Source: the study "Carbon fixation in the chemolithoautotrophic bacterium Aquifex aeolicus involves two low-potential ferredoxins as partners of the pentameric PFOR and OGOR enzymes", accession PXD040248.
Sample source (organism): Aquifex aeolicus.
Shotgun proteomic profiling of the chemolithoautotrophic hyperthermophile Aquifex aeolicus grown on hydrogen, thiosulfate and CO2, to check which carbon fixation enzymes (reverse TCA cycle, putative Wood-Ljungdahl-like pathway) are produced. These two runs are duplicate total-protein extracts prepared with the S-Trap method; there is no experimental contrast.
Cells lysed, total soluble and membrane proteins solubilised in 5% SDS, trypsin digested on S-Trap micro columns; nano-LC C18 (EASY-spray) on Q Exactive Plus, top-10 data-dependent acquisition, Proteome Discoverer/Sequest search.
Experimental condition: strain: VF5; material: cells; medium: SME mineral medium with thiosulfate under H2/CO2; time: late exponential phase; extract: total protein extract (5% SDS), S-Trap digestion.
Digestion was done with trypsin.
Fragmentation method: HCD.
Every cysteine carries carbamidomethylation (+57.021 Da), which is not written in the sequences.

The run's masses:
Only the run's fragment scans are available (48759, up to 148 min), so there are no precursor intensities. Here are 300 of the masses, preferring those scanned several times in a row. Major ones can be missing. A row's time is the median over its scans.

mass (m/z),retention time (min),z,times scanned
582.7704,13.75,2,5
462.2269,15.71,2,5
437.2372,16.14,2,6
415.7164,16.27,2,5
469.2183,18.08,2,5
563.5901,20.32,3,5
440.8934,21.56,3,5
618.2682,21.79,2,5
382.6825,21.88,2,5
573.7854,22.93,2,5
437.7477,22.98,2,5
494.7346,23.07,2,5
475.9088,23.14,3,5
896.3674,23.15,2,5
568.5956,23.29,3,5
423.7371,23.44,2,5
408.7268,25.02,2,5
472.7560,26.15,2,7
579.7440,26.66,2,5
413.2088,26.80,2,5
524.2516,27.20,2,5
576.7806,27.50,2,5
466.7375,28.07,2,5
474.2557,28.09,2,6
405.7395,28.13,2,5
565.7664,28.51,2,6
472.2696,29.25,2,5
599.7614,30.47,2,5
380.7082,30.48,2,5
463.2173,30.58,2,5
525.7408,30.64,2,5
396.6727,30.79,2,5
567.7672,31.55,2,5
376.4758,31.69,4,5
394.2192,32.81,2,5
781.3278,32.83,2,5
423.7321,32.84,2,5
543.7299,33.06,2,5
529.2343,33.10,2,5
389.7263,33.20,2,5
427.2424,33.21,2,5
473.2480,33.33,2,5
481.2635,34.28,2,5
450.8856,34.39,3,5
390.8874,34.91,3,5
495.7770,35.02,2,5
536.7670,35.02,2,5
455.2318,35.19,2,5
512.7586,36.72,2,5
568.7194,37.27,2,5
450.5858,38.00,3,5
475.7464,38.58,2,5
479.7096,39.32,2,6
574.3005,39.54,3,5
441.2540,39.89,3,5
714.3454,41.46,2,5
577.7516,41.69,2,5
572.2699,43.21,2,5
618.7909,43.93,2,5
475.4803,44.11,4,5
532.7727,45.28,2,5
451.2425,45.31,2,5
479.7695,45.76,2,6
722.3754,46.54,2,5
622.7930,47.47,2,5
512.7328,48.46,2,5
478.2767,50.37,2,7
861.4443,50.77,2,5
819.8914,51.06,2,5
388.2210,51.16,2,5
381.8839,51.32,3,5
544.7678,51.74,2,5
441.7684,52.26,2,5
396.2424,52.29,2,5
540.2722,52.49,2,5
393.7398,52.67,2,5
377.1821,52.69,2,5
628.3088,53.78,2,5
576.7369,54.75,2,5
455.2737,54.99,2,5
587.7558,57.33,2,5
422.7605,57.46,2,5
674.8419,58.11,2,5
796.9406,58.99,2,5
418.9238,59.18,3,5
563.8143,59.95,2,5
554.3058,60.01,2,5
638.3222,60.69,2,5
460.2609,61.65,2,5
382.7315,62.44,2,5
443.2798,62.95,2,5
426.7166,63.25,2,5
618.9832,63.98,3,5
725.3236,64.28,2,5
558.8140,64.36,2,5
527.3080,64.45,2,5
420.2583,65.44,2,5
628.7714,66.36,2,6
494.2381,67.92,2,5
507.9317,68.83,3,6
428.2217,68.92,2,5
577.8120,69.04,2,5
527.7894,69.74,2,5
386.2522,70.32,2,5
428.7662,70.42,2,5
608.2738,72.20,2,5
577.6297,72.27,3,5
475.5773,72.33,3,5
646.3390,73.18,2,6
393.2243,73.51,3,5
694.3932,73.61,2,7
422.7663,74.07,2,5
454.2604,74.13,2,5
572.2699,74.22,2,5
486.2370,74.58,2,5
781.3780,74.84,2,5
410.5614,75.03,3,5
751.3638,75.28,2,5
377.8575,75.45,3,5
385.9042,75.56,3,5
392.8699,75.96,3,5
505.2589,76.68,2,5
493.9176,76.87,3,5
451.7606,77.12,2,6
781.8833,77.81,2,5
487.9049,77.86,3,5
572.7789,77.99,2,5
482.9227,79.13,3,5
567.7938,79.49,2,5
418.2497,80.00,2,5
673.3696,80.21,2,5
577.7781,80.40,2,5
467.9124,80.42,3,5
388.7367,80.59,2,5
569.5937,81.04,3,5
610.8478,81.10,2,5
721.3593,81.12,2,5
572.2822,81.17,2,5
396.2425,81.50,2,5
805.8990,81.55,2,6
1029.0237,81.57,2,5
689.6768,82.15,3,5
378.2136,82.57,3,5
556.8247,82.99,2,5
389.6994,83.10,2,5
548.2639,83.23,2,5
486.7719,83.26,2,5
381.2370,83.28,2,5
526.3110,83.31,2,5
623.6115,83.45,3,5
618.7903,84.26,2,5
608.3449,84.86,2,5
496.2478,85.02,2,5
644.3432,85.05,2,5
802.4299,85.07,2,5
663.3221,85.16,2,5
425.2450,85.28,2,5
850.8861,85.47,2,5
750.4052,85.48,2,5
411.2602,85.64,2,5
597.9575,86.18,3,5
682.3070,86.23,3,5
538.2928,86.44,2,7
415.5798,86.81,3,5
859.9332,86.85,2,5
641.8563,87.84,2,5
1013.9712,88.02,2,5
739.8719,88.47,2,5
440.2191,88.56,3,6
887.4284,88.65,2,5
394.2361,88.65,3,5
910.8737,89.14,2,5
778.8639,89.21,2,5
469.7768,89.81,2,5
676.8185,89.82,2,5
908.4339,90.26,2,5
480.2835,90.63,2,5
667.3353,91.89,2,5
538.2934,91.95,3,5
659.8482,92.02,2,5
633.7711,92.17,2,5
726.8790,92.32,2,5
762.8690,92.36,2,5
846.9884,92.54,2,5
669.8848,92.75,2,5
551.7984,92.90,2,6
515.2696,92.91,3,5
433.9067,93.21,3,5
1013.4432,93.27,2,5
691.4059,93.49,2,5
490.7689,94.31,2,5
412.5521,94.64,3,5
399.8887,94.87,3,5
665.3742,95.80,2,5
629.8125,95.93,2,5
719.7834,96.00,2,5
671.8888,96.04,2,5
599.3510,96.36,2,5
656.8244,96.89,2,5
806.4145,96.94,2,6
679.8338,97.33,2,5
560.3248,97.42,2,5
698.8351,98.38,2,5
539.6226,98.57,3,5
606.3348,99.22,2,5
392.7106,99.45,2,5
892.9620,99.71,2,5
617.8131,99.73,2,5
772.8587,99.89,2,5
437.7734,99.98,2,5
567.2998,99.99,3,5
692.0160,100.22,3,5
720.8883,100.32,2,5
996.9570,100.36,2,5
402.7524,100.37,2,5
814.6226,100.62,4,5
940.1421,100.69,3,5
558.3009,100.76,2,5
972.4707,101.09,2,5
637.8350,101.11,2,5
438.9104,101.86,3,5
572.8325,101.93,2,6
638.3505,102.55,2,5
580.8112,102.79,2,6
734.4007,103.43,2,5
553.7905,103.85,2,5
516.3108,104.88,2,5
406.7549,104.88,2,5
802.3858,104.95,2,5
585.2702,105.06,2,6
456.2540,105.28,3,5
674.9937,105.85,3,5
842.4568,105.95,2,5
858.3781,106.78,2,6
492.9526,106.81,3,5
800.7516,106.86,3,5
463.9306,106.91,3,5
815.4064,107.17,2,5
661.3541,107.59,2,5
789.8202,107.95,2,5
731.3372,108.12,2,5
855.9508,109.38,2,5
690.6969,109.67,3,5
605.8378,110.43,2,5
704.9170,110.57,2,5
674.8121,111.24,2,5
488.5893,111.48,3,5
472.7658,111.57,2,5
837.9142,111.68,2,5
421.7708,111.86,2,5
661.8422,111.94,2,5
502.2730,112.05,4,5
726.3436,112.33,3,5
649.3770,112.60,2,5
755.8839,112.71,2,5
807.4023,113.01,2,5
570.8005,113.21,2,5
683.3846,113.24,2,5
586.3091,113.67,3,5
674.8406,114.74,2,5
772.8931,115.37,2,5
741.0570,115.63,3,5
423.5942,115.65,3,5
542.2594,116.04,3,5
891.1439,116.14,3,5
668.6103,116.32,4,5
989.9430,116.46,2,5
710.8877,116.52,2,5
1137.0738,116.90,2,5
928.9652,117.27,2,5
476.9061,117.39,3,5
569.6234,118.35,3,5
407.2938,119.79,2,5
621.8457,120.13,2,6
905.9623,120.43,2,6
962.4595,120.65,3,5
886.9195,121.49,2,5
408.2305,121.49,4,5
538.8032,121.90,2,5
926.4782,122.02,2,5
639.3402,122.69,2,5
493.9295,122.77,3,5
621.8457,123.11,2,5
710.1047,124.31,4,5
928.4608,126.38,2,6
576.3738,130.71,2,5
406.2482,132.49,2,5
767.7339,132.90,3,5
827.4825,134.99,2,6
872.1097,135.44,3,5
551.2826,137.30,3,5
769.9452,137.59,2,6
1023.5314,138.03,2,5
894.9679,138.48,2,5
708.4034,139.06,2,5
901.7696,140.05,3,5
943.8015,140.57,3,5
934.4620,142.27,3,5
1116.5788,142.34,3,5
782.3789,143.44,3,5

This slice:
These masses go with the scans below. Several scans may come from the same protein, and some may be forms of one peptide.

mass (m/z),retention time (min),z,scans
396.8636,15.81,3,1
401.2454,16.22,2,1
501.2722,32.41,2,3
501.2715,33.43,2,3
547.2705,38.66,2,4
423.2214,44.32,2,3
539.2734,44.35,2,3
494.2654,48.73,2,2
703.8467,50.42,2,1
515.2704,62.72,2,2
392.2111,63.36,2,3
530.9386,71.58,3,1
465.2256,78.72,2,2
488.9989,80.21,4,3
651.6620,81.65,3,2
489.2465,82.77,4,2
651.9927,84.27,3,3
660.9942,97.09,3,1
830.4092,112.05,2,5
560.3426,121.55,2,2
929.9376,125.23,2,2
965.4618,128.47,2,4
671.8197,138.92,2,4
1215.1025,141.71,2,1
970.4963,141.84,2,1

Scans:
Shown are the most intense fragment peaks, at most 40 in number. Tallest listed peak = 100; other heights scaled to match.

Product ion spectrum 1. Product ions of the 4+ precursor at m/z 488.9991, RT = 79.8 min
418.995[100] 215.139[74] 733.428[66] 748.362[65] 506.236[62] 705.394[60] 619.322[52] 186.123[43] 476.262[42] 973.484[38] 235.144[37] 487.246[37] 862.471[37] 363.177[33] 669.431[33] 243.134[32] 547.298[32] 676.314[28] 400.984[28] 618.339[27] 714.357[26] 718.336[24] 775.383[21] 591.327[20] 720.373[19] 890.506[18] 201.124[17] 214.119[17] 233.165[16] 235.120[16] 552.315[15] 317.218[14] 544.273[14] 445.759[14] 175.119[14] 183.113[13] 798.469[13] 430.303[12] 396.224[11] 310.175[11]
Identified fragments: 175.119: y1, 363.177: b4, 476.262: b5, 487.246: y8^2+, 544.273: y9^2+, 547.298: b6, 618.339: b7, 676.314: y5, 775.383: y6, 973.484: y8
Peptide: HGPAIAAFTNPTVNSYHR
Confidence in the match: 99%
Runners-up: none in contention
Protein: Glutamine synthetase (glnA, O66514)

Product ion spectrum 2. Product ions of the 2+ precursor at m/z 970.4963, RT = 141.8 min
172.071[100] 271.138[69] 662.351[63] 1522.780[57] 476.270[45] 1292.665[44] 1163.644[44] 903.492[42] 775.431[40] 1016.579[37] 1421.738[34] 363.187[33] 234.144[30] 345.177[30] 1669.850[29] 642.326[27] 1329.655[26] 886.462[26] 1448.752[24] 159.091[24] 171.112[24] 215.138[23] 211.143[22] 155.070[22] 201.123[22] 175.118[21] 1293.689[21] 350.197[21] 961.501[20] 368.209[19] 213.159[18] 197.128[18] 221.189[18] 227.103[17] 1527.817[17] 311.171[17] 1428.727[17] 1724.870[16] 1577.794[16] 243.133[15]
Identified fragments: 159.091: W immonium, 172.071: b2, 215.138: internal-IE-28, 234.144: y2, 243.133: internal-IE, 271.138: b3, 345.177: y3-18, 363.187: y3, 476.270: y4, 662.351: y5, 775.431: y6, 886.462: y7-17, 903.492: y7, 961.501: precursor-18^2+, 1016.579: y8, 1163.644: y9, 1292.665: y10, 1421.738: y11, 1522.780: y12, 1577.794: b13, 1669.850: y13
Peptide: GNVFTEEFIQLWIESK
Confidence in the match: 99%
Runners-up: none in contention
Protein: Glutamine synthetase (glnA, O66514)

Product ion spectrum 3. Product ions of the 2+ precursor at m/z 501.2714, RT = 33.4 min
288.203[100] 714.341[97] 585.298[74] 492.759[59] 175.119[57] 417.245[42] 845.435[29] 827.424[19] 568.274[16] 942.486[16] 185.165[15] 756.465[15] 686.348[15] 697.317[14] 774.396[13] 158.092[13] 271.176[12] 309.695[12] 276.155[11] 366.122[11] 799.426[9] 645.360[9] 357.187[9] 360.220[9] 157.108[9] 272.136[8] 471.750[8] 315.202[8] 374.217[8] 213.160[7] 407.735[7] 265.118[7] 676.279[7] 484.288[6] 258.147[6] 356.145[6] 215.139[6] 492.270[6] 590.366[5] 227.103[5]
Identified fragments: 157.108: y1-18, 158.092: y1-17, 175.119: y1, 271.176: y2-17, 288.203: y2, 357.187: b3, 417.245: y3, 492.270: precursor-18^2+, 492.759: precursor-17^2+, 568.274: b5-17, 585.298: b5, 645.360: y5, 686.348: a6, 697.317: b6-17, 714.341: b6, 774.396: y6, 799.426: a7, 827.424: b7, 845.435: y7
Peptide: RAEIDELR
Confidence in the match: 99%
Runners-up: none in contention
Protein: Glutamine synthetase (glnA, O66514)

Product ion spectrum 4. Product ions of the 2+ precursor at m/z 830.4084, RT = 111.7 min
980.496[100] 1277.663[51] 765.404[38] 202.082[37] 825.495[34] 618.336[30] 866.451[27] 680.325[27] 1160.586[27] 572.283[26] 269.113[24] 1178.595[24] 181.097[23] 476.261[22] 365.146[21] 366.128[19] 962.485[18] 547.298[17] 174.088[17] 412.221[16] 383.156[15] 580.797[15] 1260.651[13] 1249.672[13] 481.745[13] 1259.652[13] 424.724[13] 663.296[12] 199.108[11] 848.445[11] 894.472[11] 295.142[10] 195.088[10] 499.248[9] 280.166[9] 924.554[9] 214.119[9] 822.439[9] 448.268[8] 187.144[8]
Compared with scan 1, the neutral mass is about 293.17 Da lighter. Shared peaks include that scan's b5, b6 and b7. Shifted by that mass: that scan's y5 to 383.156 (y3 here), y8 to 680.325 (y6 here).
Identified fragments: 174.088: internal-NS-28, 181.097: internal-PT-18, 195.088: b2, 199.108: internal-PT, 202.082: internal-NS, 214.119: internal-VN, 269.113: y2, 365.146: y3-18, 366.128: y3-17, 383.156: y3, 412.221: internal-NPTV, 424.724: b9-18^2+, 448.268: a5, 476.261: b5, 481.745: b10-18^2+, 499.248: internal-PTVNS, 547.298: b6, 580.797: b12-18^2+, 618.336: b7, 663.296: y6-17, 680.325: y6, 765.404: b8, 848.445: b9-18, 866.451: b9, 962.485: b10-18, 980.496: b10, 1160.586: b12-18, 1178.595: b12, 1249.672: a13, 1259.652: b13-18, 1260.651: b13-18 isotope, 1277.663: b13
Peptide: HGPAIAAFTNPTVNSY
Confidence in the match: 99%
Runners-up: none in contention
Protein: Glutamine synthetase (glnA, O66514)

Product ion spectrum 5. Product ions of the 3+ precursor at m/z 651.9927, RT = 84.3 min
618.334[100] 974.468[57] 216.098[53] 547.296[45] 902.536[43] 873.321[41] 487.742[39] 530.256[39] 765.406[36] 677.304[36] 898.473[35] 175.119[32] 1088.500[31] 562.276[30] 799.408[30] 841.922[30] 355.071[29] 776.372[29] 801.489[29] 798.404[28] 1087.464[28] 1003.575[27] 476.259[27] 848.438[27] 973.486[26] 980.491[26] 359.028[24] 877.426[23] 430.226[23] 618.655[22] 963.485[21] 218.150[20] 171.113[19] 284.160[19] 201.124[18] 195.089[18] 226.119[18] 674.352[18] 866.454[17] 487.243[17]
Against scan 1, this peptide measures about 0.99 Da heavier. Shared peaks include scan 1's b5, b6, b7 and y1. Shifted by that mass, divided by the ion's charge: scan 1's y5 to 677.304, y6 to 776.372, y8 to 974.468, y8^2+ to 487.742.
Identified fragments: 175.119: y1, 195.089: b2, 201.124: internal-TV, 216.098: internal-TN, 226.119: internal-GPA, 476.259: b5, 487.742: y8^2+, 547.296: b6, 562.276: y4, 618.334: b7, 677.304: y5, 765.406: b8, 776.372: y6, 848.438: b9-18, 866.454: b9, 877.426: y7, 963.485: b10-17, 974.468: y8, 980.491: b10, 1088.500: y9
Peptide: HGPAIAAFTNPTVN(deam)SYHR
Confidence in the match: 98%
Runners-up: none in contention
Protein: Glutamine synthetase (glnA, O66514)

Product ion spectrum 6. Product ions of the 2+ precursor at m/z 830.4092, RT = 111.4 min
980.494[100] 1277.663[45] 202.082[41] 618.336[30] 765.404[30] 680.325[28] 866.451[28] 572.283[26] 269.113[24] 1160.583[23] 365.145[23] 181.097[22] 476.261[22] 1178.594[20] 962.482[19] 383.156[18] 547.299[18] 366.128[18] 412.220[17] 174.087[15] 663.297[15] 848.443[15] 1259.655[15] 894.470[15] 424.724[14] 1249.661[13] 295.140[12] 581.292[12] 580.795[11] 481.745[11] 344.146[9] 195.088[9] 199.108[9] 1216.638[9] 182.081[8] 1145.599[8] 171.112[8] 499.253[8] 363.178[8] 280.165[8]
Same precursor as scan 4 and at about the same time. Shared peaks include scan 4's b8, b9, b10, b12, b13, y2, y3 and y6.
Identified fragments: 171.112: internal-PT-28, 174.087: internal-NS-28, 181.097: internal-PT-18, 182.081: y1, 195.088: b2, 199.108: internal-PT, 202.082: internal-NS, 269.113: y2, 363.178: b4, 365.145: y3-18, 366.128: y3-17, 383.156: y3, 412.220: internal-NPTV, 424.724: b9-18^2+, 476.261: b5, 481.745: b10-18^2+, 499.253: internal-PTVNS, 547.299: b6, 580.795: b12-18^2+, 581.292: b12-17^2+, 618.336: b7, 663.297: y6-17, 680.325: y6, 765.404: b8, 848.443: b9-18, 866.451: b9, 962.482: b10-18, 980.494: b10, 1160.583: b12-18, 1178.594: b12, 1249.661: a13, 1259.655: b13-18, 1277.663: b13
Peptide: HGPAIAAFTNPTVNSY
Confidence in the match: 99%
Runners-up: none in contention
Protein: Glutamine synthetase (glnA, O66514)

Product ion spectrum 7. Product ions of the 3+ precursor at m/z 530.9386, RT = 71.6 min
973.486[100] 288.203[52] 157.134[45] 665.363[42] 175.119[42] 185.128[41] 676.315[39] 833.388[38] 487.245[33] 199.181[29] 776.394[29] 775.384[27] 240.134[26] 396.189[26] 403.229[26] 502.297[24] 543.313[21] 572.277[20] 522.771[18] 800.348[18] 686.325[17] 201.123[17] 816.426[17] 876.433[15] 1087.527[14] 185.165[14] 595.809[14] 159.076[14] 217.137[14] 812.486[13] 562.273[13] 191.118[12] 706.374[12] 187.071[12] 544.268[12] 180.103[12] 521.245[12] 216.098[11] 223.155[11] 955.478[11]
Compared with scan 1, this peptide measures about 362.17 Da lighter. Recurring here: scan 1's y1, y5, y6, y8, y8^2+ and y9^2+. Moved by the same mass: scan 1's b6 to 185.128 (b2 here).
Identified fragments: 157.134: a2, 175.119: y1, 185.128: b2, 201.123: internal-TV, 216.098: internal-TN, 403.229: b4, 487.245: y8^2+, 544.268: y9^2+, 562.273: y4, 676.315: y5, 775.384: y6, 816.426: b8, 876.433: y7, 955.478: y8-18, 973.486: y8, 1087.527: y9
Peptide: IAAFTNPTVNSYHR
Confidence in the match: 99%
Runners-up: none in contention
Protein: Glutamine synthetase (glnA, O66514)

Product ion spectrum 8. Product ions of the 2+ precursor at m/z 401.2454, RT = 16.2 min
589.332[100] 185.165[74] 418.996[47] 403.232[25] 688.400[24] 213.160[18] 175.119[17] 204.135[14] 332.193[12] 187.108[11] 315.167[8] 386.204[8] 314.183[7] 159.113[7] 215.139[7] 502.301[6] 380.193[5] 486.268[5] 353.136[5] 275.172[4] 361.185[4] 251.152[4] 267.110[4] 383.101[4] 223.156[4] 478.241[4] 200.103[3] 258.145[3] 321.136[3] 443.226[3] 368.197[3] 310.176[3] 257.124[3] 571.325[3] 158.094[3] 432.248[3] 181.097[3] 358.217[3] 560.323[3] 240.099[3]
Identified fragments: 185.165: a2, 187.108: y2-17, 200.103: internal-AQ, 204.135: y2, 213.160: b2, 257.124: internal-AQG, 258.145: internal-SVA, 314.183: y3-18, 315.167: y3-17, 332.193: y3, 386.204: y4-17, 403.232: y4, 502.301: y5, 571.325: y6-18, 589.332: y6, 688.400: y7
Peptide: IVSVAQGK
Confidence in the match: 99%
Runners-up: none in contention
Protein: Transporter (Pho87 family) (trnS, O66449)

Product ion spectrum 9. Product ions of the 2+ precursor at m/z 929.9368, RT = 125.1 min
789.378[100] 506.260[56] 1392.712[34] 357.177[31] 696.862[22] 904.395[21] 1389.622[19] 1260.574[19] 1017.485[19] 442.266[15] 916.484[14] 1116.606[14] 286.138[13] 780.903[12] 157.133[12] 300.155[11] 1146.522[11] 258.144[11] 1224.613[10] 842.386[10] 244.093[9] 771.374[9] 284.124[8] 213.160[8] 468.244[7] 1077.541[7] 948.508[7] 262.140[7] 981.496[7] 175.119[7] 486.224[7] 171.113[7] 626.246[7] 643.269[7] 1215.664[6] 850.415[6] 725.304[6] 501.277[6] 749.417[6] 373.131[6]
Identified fragments: 157.133: a2, 171.113: internal-GI, 244.093: internal-EN, 262.140: y2, 284.124: internal-PGE, 286.138: internal-IDG, 300.155: b3, 357.177: b4, 506.260: y4, 643.269: internal-PGEPFD, 771.374: y7-18, 789.378: y7, 842.386: b8, 904.395: y8, 1017.485: y9, 1146.522: y10, 1260.574: y11, 1389.622: y12
Peptide: AIDGIENEIDPGEPFDK
Confidence in the match: 99%
Runners-up: none in contention
Protein: Glutamine synthetase (glnA, O66514)

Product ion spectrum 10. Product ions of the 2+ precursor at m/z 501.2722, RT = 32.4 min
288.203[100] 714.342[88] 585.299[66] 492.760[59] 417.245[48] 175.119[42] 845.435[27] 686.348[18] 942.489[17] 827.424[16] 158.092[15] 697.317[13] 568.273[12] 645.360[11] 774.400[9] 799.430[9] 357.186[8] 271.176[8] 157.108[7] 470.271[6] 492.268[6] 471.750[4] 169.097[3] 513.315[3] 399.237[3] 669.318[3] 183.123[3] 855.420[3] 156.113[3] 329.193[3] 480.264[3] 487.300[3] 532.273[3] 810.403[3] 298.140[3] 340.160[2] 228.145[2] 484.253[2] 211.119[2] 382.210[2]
Same precursor as scan 3. The peaks in common include scan 3's b6, b7, y1, y2, y3, y5, y6 and y7.
Identified fragments: 157.108: y1-18, 158.092: y1-17, 175.119: y1, 211.119: b2-17, 228.145: b2, 271.176: y2-17, 288.203: y2, 329.193: a3, 340.160: b3-17, 357.186: b3, 399.237: y3-18, 417.245: y3, 470.271: b4, 492.268: precursor-18^2+, 492.760: precursor-17^2+, 532.273: y4, 568.273: b5-17, 585.299: b5, 645.360: y5, 686.348: a6, 697.317: b6-17, 714.342: b6, 774.400: y6, 799.430: a7, 810.403: b7-17, 827.424: b7, 845.435: y7
Peptide: RAEIDELR
Confidence in the match: 99%
Runners-up: none in contention
Protein: Glutamine synthetase (glnA, O66514)

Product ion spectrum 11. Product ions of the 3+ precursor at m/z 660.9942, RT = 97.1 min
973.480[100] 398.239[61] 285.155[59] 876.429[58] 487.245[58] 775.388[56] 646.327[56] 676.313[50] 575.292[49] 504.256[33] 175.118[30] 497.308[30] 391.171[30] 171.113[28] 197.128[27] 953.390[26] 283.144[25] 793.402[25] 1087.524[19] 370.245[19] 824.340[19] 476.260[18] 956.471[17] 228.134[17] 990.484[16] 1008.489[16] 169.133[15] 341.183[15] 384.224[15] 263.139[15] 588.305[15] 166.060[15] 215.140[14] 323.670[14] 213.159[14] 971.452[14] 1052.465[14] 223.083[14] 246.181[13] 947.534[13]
Relative to scan 1, this peptide measures about 27.99 Da heavier. The peaks in common include that scan's y1, y5, y6, y8 and y8^2+. Shifted by that mass: scan 1's b4 to 391.171, b5 to 504.256, b6 to 575.292, b7 to 646.327.
Identified fragments: 166.060: b1, 175.118: y1, 223.083: b2, 323.670: b7^2+, 391.171: b4, 476.260: a5, 487.245: y8^2+, 504.256: b5, 575.292: b6, 646.327: b7, 676.313: y5, 775.388: y6, 793.402: b8, 876.429: y7, 973.480: y8, 990.484: b10-18, 1008.489: b10, 1087.524: y9
Peptide: (fo)-HGPAIAAFTNPTVNSYHR
Confidence in the match: 85%
Runners-up: none in contention
Protein: Glutamine synthetase (glnA, O66514)

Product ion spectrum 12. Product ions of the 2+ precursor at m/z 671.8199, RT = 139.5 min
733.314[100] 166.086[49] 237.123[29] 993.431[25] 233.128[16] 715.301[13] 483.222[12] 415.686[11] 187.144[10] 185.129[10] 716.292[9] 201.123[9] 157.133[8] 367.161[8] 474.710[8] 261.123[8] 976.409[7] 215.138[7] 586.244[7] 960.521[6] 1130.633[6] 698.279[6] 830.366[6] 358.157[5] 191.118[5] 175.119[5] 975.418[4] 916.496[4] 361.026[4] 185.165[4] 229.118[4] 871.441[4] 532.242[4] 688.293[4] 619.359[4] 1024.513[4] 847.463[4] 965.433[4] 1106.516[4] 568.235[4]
Identified fragments: 157.133: internal-LA-28, 166.086: y1, 185.129: internal-LA, 233.128: internal-PY-28, 237.123: y2, 261.123: internal-PY, 532.242: b5, 586.244: internal-PDATSN, 715.301: b7-18, 716.292: b7-17, 733.314: b7, 830.366: b8, 965.433: a9, 975.418: b9-18, 976.409: b9-17, 993.431: b9, 1106.516: b10
Peptide: FPDATSNPYLAF
Confidence in the match: 98%
Runners-up: none in contention
Protein: Glutamine synthetase (glnA, O66514)

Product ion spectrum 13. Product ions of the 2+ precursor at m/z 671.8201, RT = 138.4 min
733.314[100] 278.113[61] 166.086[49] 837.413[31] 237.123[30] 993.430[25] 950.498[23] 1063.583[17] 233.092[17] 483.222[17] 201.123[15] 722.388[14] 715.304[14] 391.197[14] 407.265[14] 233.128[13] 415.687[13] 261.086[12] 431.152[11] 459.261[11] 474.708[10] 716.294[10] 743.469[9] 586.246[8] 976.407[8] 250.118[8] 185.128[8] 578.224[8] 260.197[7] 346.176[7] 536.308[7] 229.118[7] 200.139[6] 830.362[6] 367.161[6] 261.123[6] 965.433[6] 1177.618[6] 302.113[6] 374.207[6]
Same precursor as scan 12. The peaks in common include that scan's b7, b8, b9, y1 and y2.
Identified fragments: 166.086: y1, 237.123: y2, 374.207: internal-PYL, 586.246: internal-PDATSN, 715.304: b7-18, 716.294: b7-17, 733.314: b7, 830.362: b8, 965.433: a9, 976.407: b9-17, 993.430: b9
Peptide: FPDATSNPYLAF
Confidence in the match: 90%
Runners-up: none in contention
Protein: Glutamine synthetase (glnA, O66514)

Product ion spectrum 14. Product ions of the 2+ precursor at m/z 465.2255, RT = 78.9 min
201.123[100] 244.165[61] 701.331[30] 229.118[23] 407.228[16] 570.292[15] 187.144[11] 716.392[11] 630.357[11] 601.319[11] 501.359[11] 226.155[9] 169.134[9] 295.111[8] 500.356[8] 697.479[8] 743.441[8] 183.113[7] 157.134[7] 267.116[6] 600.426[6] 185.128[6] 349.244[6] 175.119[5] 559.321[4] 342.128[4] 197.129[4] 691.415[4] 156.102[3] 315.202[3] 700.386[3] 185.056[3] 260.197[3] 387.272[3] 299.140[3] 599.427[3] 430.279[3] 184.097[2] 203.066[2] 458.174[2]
Identified fragments: 201.123: a2, 226.155: y2-18, 229.118: b2, 244.165: y2, 267.116: internal-MY-28, 295.111: internal-MY, 407.228: y3, 458.174: internal-MYY, 570.292: y4, 701.331: y5
Peptide: DLMYYPK
Confidence in the match: 99%
Runners-up: none in contention
Protein: Small ribosomal subunit protein uS14 (rpsZ, P0A4B1)

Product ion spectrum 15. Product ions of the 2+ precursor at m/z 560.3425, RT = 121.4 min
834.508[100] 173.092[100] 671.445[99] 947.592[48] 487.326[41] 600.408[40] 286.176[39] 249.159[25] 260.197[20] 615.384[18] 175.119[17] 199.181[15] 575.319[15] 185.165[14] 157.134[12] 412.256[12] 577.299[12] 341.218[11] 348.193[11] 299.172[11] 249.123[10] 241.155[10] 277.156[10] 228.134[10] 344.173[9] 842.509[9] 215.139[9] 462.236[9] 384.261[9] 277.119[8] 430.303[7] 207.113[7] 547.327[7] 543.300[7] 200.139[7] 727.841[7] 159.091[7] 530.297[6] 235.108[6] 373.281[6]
Identified fragments: 173.092: b2, 207.113: internal-YA-28, 228.134: internal-IGG, 235.108: internal-YA, 249.159: internal-LY-28, 260.197: y2, 277.156: internal-LY, 286.176: b3, 299.172: internal-AIGG, 341.218: internal-IGGI, 348.193: internal-ALY, 373.281: y3, 430.303: y4, 487.326: y5, 600.408: y6, 671.445: y7, 834.508: y8, 947.592: y9
Peptide: TALYAIGGILK
Confidence in the match: 99%
Runners-up: none in contention
Protein: Glutamine synthetase (glnA, O66514)

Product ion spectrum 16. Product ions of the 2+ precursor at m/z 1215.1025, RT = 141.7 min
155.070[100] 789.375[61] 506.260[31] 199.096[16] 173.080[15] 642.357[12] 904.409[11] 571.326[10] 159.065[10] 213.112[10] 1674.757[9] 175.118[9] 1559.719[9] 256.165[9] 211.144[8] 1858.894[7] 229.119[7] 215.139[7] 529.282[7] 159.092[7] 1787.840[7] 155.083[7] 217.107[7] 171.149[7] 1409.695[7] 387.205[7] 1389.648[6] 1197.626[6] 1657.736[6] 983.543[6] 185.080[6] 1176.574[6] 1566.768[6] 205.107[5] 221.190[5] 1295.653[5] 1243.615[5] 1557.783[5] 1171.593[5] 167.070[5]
Compared with scan 9, this peptide measures about 570.33 Da heavier. Shared peaks include that scan's y4, y7 and y8.
Identified fragments: 256.165: b3, 387.205: internal-LMAA, 506.260: y4, 571.326: b6, 642.357: b7, 789.375: y7, 904.409: y8, 1559.719: y14, 1657.736: y15-17, 1674.757: y15, 1787.840: y16, 1858.894: y17
Peptide: AAILMAAIDGIENEIDPGEPFDK
Confidence in the match: 90%
Runners-up: none in contention
Protein: Glutamine synthetase (glnA, O66514)

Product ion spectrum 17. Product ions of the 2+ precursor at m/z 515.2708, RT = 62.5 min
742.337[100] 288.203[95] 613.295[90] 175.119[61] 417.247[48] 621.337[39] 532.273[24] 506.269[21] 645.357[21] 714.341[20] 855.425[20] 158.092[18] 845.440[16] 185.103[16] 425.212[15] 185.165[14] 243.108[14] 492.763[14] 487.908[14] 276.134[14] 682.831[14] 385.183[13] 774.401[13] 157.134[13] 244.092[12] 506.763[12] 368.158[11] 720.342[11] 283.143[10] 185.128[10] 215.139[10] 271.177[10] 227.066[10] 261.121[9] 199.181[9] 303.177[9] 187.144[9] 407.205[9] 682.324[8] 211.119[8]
Relative to scan 10, this peptide measures about 28.00 Da heavier. The peaks in common include scan 10's y1, y2, y3, y4, y5, y6 and y7. Moved by the same mass: that scan's b3 to 385.183, b5 to 613.295, b6 to 742.337, b7 to 855.425.
Identified fragments: 158.092: y1-17, 175.119: y1, 185.103: b1, 271.177: y2-17, 288.203: y2, 368.158: b3-17, 385.183: b3, 417.247: y3, 506.269: precursor-18^2+, 532.273: y4, 613.295: b5, 645.357: y5, 714.341: a6, 742.337: b6, 774.401: y6, 845.440: y7, 855.425: b7
Peptide: (fo)-RAEIDELR
Confidence in the match: 90%
Runners-up: none in contention
Protein: Glutamine synthetase (glnA, O66514)

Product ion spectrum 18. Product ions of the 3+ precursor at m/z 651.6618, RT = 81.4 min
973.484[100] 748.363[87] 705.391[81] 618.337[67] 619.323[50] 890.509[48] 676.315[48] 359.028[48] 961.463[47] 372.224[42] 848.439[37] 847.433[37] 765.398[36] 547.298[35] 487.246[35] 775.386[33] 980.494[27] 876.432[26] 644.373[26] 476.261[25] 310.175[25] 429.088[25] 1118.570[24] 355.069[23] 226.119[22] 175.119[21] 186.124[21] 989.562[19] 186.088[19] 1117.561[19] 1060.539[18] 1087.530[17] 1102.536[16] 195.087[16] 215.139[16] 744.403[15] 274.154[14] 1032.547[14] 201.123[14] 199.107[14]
The same neutral mass as scan 1, at another charge, but 2 min later. Recurring here: that scan's b5, b6, b7, y1, y5, y6, y8 and y8^2+.
Identified fragments: 175.119: y1, 195.087: b2, 199.107: internal-PT, 201.123: internal-TV, 226.119: internal-GPA, 274.154: b6^2+, 476.261: b5, 487.246: y8^2+, 547.298: b6, 618.337: b7, 676.315: y5, 765.398: b8, 775.386: y6, 848.439: b9-18, 876.432: y7, 973.484: y8, 980.494: b10, 1087.530: y9
Peptide: HGPAIAAFTNPTVNSYHR
Confidence in the match: 99%
Runners-up: none in contention
Protein: Glutamine synthetase (glnA, O66514)

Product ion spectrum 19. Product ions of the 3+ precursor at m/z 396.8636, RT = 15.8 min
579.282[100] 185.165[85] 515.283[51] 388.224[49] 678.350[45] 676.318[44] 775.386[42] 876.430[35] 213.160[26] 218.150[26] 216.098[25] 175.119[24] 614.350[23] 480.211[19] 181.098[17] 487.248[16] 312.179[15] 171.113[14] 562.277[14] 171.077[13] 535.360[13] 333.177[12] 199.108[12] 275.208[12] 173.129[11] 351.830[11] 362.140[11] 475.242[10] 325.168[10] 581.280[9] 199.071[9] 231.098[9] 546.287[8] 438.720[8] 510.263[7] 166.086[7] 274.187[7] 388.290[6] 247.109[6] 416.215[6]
Compared with scan 7, the neutral mass is about 402.22 Da lighter. Recurring here: that scan's y1, y4, y5, y6, y7 and y8^2+.
Identified fragments: 175.119: y1, 199.071: b2-17, 216.098: b2, 312.179: y2, 325.168: y8^3+, 438.720: y7^2+, 475.242: y3, 487.248: y8^2+, 562.277: y4, 676.318: y5, 775.386: y6, 876.430: y7
Peptide: TNPTVNSYHR
Confidence in the match: 99%
Runners-up: none in contention
Protein: Glutamine synthetase (glnA, O66514)

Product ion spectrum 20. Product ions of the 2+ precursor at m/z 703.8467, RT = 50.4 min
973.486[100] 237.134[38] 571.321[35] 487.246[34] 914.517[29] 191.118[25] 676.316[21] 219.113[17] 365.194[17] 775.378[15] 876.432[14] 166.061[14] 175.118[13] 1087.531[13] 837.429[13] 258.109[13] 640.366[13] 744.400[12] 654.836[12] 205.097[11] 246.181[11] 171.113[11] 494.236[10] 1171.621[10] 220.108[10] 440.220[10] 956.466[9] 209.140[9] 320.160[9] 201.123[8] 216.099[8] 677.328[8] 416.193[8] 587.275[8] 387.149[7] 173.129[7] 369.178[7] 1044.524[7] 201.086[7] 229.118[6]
Compared with scan 7, this peptide measures about 184.12 Da lighter. Shared peaks include scan 7's y1, y5, y6, y7, y8, y8^2+ and y9. Shifted by that mass: scan 7's b4 to 219.113 (b2 here).
Identified fragments: 173.129: internal-TV-28, 175.118: y1, 191.118: a2, 201.123: internal-TV, 216.099: internal-TN, 219.113: b2, 320.160: b3, 416.193: b4-18, 487.246: y8^2+, 676.316: y5, 775.378: y6, 876.432: y7, 956.466: y8-17, 973.486: y8, 1087.531: y9
Peptide: AFTNPTVNSYHR
Confidence in the match: 99%
Runners-up: none in contention
Protein: Glutamine synthetase (glnA, O66514)

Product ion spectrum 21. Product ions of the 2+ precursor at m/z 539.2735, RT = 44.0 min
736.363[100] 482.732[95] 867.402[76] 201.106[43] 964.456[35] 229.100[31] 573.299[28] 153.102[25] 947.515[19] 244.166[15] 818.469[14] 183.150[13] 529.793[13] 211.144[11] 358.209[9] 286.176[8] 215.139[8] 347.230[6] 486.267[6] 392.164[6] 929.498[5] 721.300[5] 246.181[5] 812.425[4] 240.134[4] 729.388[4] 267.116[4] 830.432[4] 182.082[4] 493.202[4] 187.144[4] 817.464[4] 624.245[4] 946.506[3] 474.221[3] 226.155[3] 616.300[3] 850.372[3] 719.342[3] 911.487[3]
Identified fragments: 183.150: a2, 201.106: internal-PM-28, 211.144: b2, 226.155: y2-18, 229.100: internal-PM, 244.166: y2, 358.209: y3, 392.164: internal-PMY, 474.221: y8-17^2+, 482.732: y8^2+, 486.267: y4, 493.202: internal-YSQN, 573.299: y5, 719.342: y6-17, 721.300: internal-PMYSQN, 736.363: y6, 850.372: y7-17, 867.402: y7, 964.456: y8
Peptide: IPMYSQNPK
Confidence in the match: 99%
Runners-up: none in contention
Protein: Glutamine synthetase (glnA, O66514)

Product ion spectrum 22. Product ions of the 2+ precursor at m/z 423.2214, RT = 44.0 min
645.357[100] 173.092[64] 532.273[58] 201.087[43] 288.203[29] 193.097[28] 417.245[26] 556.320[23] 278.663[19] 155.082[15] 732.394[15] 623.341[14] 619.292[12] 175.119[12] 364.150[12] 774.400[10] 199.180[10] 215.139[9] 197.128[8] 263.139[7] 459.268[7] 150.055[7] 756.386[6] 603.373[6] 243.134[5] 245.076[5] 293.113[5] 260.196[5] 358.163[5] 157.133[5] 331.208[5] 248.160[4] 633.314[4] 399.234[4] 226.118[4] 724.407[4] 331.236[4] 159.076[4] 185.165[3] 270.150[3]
Relative to scan 3, the neutral mass is about 156.10 Da lighter. Shared peaks include that scan's y1, y2, y3, y5 and y6. Moved by the same mass: that scan's b3 to 201.087 (b2 here).
Identified fragments: 173.092: a2, 175.119: y1, 201.087: b2, 215.139: internal-EI-28, 243.134: internal-EI, 245.076: internal-DE, 288.203: y2, 358.163: internal-EID, 399.234: y3-18, 417.245: y3, 532.273: y4, 645.357: y5, 756.386: y6-18, 774.400: y6
Peptide: AEIDELR
Confidence in the match: 99%
Runners-up: none in contention
Protein: Glutamine synthetase (glnA, O66514)

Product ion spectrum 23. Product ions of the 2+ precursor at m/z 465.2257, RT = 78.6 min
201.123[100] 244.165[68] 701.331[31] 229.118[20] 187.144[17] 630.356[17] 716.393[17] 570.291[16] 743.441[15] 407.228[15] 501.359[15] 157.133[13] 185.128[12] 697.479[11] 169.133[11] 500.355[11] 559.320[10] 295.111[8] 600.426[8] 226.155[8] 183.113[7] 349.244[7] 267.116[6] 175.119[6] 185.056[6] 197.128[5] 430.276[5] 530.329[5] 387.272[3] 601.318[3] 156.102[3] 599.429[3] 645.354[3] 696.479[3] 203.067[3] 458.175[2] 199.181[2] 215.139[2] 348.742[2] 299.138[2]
The same precursor as scan 14 and at about the same time. Shared peaks include scan 14's b2, y2, y3, y4 and y5.
Identified fragments: 201.123: a2, 226.155: y2-18, 229.118: b2, 244.165: y2, 267.116: internal-MY-28, 295.111: internal-MY, 407.228: y3, 458.175: internal-MYY, 570.291: y4, 701.331: y5
Peptide: DLMYYPK
Confidence in the match: 99%
Runners-up: none in contention
Protein: Small ribosomal subunit protein uS14 (rpsZ, P0A4B1)

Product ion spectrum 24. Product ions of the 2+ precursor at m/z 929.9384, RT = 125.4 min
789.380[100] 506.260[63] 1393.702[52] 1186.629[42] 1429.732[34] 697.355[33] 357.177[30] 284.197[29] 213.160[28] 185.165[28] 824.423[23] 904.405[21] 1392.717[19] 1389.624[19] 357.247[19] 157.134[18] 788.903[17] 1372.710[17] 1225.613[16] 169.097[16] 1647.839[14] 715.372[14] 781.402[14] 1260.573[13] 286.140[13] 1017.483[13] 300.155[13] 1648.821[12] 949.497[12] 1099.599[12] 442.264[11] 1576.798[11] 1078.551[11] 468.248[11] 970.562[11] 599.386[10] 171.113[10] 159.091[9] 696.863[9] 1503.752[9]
The same precursor as scan 9 and at about the same time. Recurring here: that scan's b3, b4, y4, y7, y8, y9, y11 and y12.
Identified fragments: 157.134: a2, 286.140: internal-IDG, 300.155: b3, 357.177: b4, 506.260: y4, 789.380: y7, 904.405: y8, 1017.483: y9, 1260.573: y11, 1389.624: y12
Peptide: AIDGIENEIDPGEPFDK
Confidence in the match: 99%
Runners-up: none in contention
Protein: Glutamine synthetase (glnA, O66514)

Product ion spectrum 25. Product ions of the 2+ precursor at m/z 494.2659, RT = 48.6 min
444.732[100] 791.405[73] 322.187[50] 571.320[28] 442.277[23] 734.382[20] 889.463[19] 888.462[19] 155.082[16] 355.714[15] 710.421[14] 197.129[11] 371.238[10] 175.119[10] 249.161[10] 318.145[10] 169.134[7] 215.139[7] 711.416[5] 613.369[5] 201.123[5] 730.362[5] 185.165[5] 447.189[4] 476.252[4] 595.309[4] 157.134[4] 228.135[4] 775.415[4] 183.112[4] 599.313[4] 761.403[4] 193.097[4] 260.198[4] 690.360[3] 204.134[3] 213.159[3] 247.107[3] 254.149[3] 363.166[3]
Identified fragments: 155.082: internal-PG, 169.134: a2, 175.119: y1, 197.129: b2, 254.149: b3, 318.145: internal-PGY, 371.238: y3, 442.277: y4, 444.732: y8^2+, 447.189: internal-PGYE, 571.320: y5, 734.382: y6, 791.405: y7, 888.462: y8, 889.463: y8 isotope
Peptide: VPGYEAPVR
Confidence in the match: 99%
Runners-up: none in contention
Protein: Glutamine synthetase (glnA, O66514)

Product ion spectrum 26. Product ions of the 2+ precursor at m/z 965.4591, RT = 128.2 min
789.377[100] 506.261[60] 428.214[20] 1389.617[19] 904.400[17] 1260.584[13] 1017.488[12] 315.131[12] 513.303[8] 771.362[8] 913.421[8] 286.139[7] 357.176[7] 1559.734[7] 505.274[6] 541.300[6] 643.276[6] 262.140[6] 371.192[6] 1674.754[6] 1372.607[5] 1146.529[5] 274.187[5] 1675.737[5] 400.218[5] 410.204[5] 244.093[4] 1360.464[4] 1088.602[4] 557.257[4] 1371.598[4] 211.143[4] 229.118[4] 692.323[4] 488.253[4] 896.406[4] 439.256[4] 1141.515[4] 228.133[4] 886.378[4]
Relative to scan 24, the neutral mass is about 71.04 Da heavier. Recurring here: that scan's y4, y7, y8, y9, y11 and y12. Shifted by that mass: that scan's b3 to 371.192 (b4 here), b4 to 428.214 (b5 here).
Identified fragments: 229.118: internal-ID, 244.093: internal-EN, 262.140: y2, 286.139: internal-IDG, 357.176: internal-IEN, 371.192: b4, 400.218: a5, 410.204: b5-18, 428.214: b5, 488.253: y4-18, 506.261: y4, 513.303: a6, 541.300: b6, 643.276: internal-PGEPFD, 692.323: y6, 771.362: y7-18, 789.377: y7, 896.406: b9-17, 904.400: y8, 913.421: b9, 1017.488: y9, 1146.529: y10, 1260.584: y11, 1371.598: y12-18, 1372.607: y12-18 isotope, 1389.617: y12, 1559.734: y14, 1674.754: y15
Peptide: AAIDGIENEIDPGEPFDK
Confidence in the match: 99%
Runners-up: none in contention
Protein: Glutamine synthetase (glnA, O66514)

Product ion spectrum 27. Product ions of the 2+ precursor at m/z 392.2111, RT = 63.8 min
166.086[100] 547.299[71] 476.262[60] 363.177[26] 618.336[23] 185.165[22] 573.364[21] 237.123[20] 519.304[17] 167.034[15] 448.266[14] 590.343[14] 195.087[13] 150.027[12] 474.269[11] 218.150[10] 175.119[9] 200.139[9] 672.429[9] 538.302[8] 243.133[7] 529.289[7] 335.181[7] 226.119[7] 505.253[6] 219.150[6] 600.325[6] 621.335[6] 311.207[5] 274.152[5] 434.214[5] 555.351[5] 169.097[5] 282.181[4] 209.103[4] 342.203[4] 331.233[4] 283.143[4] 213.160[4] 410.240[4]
Relative to scan 4, the neutral mass is about 876.39 Da lighter. Shared peaks include scan 4's b2, b5, b6 and b7.
Identified fragments: 166.086: y1, 169.097: internal-PA, 195.087: b2, 226.119: internal-GPA, 237.123: y2, 274.152: b6^2+, 282.181: internal-PAI, 335.181: a4, 363.177: b4, 448.266: a5, 476.262: b5, 519.304: a6, 529.289: b6-18, 547.299: b6, 590.343: a7, 600.325: b7-18, 618.336: b7
Peptide: HGPAIAAF
Confidence in the match: 98%
Runners-up: none in contention
Protein: Glutamine synthetase (glnA, O66514)

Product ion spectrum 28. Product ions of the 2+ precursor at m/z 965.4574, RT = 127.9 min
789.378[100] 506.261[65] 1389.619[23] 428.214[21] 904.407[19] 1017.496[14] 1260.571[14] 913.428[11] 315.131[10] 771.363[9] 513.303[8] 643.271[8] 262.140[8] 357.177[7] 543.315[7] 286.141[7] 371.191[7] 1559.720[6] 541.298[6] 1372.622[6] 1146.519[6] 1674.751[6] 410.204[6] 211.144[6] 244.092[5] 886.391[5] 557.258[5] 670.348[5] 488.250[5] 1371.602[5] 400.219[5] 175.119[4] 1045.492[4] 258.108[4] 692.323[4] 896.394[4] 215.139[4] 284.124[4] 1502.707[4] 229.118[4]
The same precursor as scan 26 and at about the same time. The peaks in common include scan 26's y7, y8, y9, y10, y11, y12, y14 and y15.
Identified fragments: 229.118: internal-ID, 244.092: internal-EN, 262.140: y2, 284.124: internal-PGE, 286.141: internal-IDG, 357.177: internal-IEN, 371.191: b4, 400.219: a5, 410.204: b5-18, 428.214: b5, 488.250: y4-18, 506.261: y4, 513.303: a6, 541.298: b6, 643.271: internal-PGEPFD, 670.348: b7, 692.323: y6, 771.363: y7-18, 789.378: y7, 886.391: y8-18, 896.394: b9-17, 904.407: y8, 913.428: b9, 1017.496: y9, 1146.519: y10, 1260.571: y11, 1371.602: y12-18, 1389.619: y12, 1502.707: y13, 1559.720: y14, 1674.751: y15
Peptide: AAIDGIENEIDPGEPFDK
Confidence in the match: 99%
Runners-up: none in contention
Protein: Glutamine synthetase (glnA, O66514)

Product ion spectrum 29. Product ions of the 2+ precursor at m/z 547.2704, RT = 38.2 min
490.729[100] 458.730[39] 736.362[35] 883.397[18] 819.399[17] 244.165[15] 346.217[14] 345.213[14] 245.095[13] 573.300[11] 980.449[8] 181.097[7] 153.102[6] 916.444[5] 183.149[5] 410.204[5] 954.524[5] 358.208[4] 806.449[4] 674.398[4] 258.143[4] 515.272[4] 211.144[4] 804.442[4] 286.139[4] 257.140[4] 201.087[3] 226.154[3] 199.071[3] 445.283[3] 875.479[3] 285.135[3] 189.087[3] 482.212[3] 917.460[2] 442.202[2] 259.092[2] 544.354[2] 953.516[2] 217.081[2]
Against scan 21, the neutral mass is about 15.99 Da heavier. Shared peaks include scan 21's b2, y2, y3, y5 and y6. Moved by the same mass, divided by the ion's charge: that scan's y7 to 883.397, y8 to 980.449, y8^2+ to 490.729.
Identified fragments: 183.149: a2, 211.144: b2, 226.154: y2-18, 244.165: y2, 245.095: internal-PM(ox), 358.208: y3, 410.204: y7-64^2+, 442.202: y7^2+, 458.730: y8-64^2+, 482.212: y8-17^2+, 490.729: y8^2+, 515.272: precursor-64^2+, 573.300: y5, 736.362: y6, 819.399: y7-64, 883.397: y7, 980.449: y8
Peptide: IPM(ox)YSQNPK
Confidence in the match: 99%
Runners-up: none in contention
Protein: Glutamine synthetase (glnA, O66514)

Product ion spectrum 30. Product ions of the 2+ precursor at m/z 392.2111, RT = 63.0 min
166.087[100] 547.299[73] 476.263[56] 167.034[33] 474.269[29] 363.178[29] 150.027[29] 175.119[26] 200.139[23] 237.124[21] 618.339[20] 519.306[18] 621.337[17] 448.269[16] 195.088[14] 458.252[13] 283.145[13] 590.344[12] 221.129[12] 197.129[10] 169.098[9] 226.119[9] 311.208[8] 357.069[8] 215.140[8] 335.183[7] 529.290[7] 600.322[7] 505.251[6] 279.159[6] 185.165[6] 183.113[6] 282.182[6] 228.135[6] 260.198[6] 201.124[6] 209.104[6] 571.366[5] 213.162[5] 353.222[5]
The same precursor as scan 27. Recurring here: scan 27's b2, b4, b5, b6, b7, y1 and y2.
Identified fragments: 166.087: y1, 169.098: internal-PA, 195.088: b2, 226.119: internal-GPA, 237.124: y2, 282.182: internal-PAI, 335.183: a4, 353.222: internal-PAIA, 363.178: b4, 448.269: a5, 458.252: b5-18, 476.263: b5, 519.306: a6, 529.290: b6-18, 547.299: b6, 590.344: a7, 600.322: b7-18, 618.339: b7
Peptide: HGPAIAAF
Confidence in the match: 98%
Runners-up: none in contention
Protein: Glutamine synthetase (glnA, O66514)

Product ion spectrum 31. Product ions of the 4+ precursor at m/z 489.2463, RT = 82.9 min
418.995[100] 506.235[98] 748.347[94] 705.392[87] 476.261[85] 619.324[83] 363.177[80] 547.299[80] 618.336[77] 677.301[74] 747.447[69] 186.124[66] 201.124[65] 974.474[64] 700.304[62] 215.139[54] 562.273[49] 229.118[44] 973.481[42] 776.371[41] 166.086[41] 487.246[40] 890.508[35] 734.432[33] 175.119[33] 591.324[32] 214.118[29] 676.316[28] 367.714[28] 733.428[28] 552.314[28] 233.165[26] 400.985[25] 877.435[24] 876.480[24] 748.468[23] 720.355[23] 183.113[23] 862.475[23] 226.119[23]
Identified fragments: 175.119: y1, 226.119: internal-GPA, 363.177: b4, 476.261: b5, 547.299: b6, 562.273: y4, 618.336: b7, 677.301: y5, 776.371: y6, 974.474: y8
Peptide: HGPAIAAFTNPTVN(deam)SYHR
Confidence in the match: 45%
Runners-up: HGPAIAAFTN(deam)PTVNSYHR (prob. 45%); HGPAIAAFTNPTVNSYHR via the M+1 peak (prob. 10%)
Protein: Glutamine synthetase (glnA, O66514)

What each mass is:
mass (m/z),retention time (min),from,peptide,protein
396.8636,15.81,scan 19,TNPTVNSYHR,glnA
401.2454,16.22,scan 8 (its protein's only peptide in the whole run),IVSVAQGK,trnS (rests on one peptide)
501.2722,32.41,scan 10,RAEIDELR,glnA
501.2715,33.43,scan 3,RAEIDELR,glnA
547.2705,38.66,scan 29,IPM(ox)YSQNPK,glnA
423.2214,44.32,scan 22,AEIDELR,glnA
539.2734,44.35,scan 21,IPMYSQNPK,glnA
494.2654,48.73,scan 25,VPGYEAPVR,glnA
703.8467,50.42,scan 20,AFTNPTVNSYHR,glnA
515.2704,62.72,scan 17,(fo)-RAEIDELR,glnA
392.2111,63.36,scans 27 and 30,HGPAIAAF,glnA
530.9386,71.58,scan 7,IAAFTNPTVNSYHR,glnA
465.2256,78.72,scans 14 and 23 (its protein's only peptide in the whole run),DLMYYPK,rpsZ (rests on one peptide)
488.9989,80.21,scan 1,HGPAIAAFTNPTVNSYHR,glnA
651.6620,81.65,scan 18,HGPAIAAFTNPTVNSYHR,glnA
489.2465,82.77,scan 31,HGPAIAAFTNPTVN(deam)SYHR (modification uncertain),glnA
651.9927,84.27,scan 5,HGPAIAAFTNPTVN(deam)SYHR,glnA
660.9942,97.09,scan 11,(fo)-HGPAIAAFTNPTVNSYHR,glnA
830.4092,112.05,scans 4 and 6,HGPAIAAFTNPTVNSY,glnA
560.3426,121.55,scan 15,TALYAIGGILK,glnA
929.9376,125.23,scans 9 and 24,AIDGIENEIDPGEPFDK,glnA
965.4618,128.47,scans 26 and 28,AAIDGIENEIDPGEPFDK,glnA
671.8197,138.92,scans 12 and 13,FPDATSNPYLAF,glnA
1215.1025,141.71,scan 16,AAILMAAIDGIENEIDPGEPFDK,glnA
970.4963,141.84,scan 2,GNVFTEEFIQLWIESK,glnA

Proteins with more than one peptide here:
- Scans 1, 2, 3, 4, 5, 6, 7, 9, 10, 11, 12, 13, 15, 16, 17, 18, 19, 20, 21, 22, 24, 25, 26, 27, 28, 29, 30 and 31: 16 peptides of Glutamine synthetase (glnA, O66514). These scans cover residues 293-321, 323-331, 345-353, 361-395 and 432-455 of its 469 residues.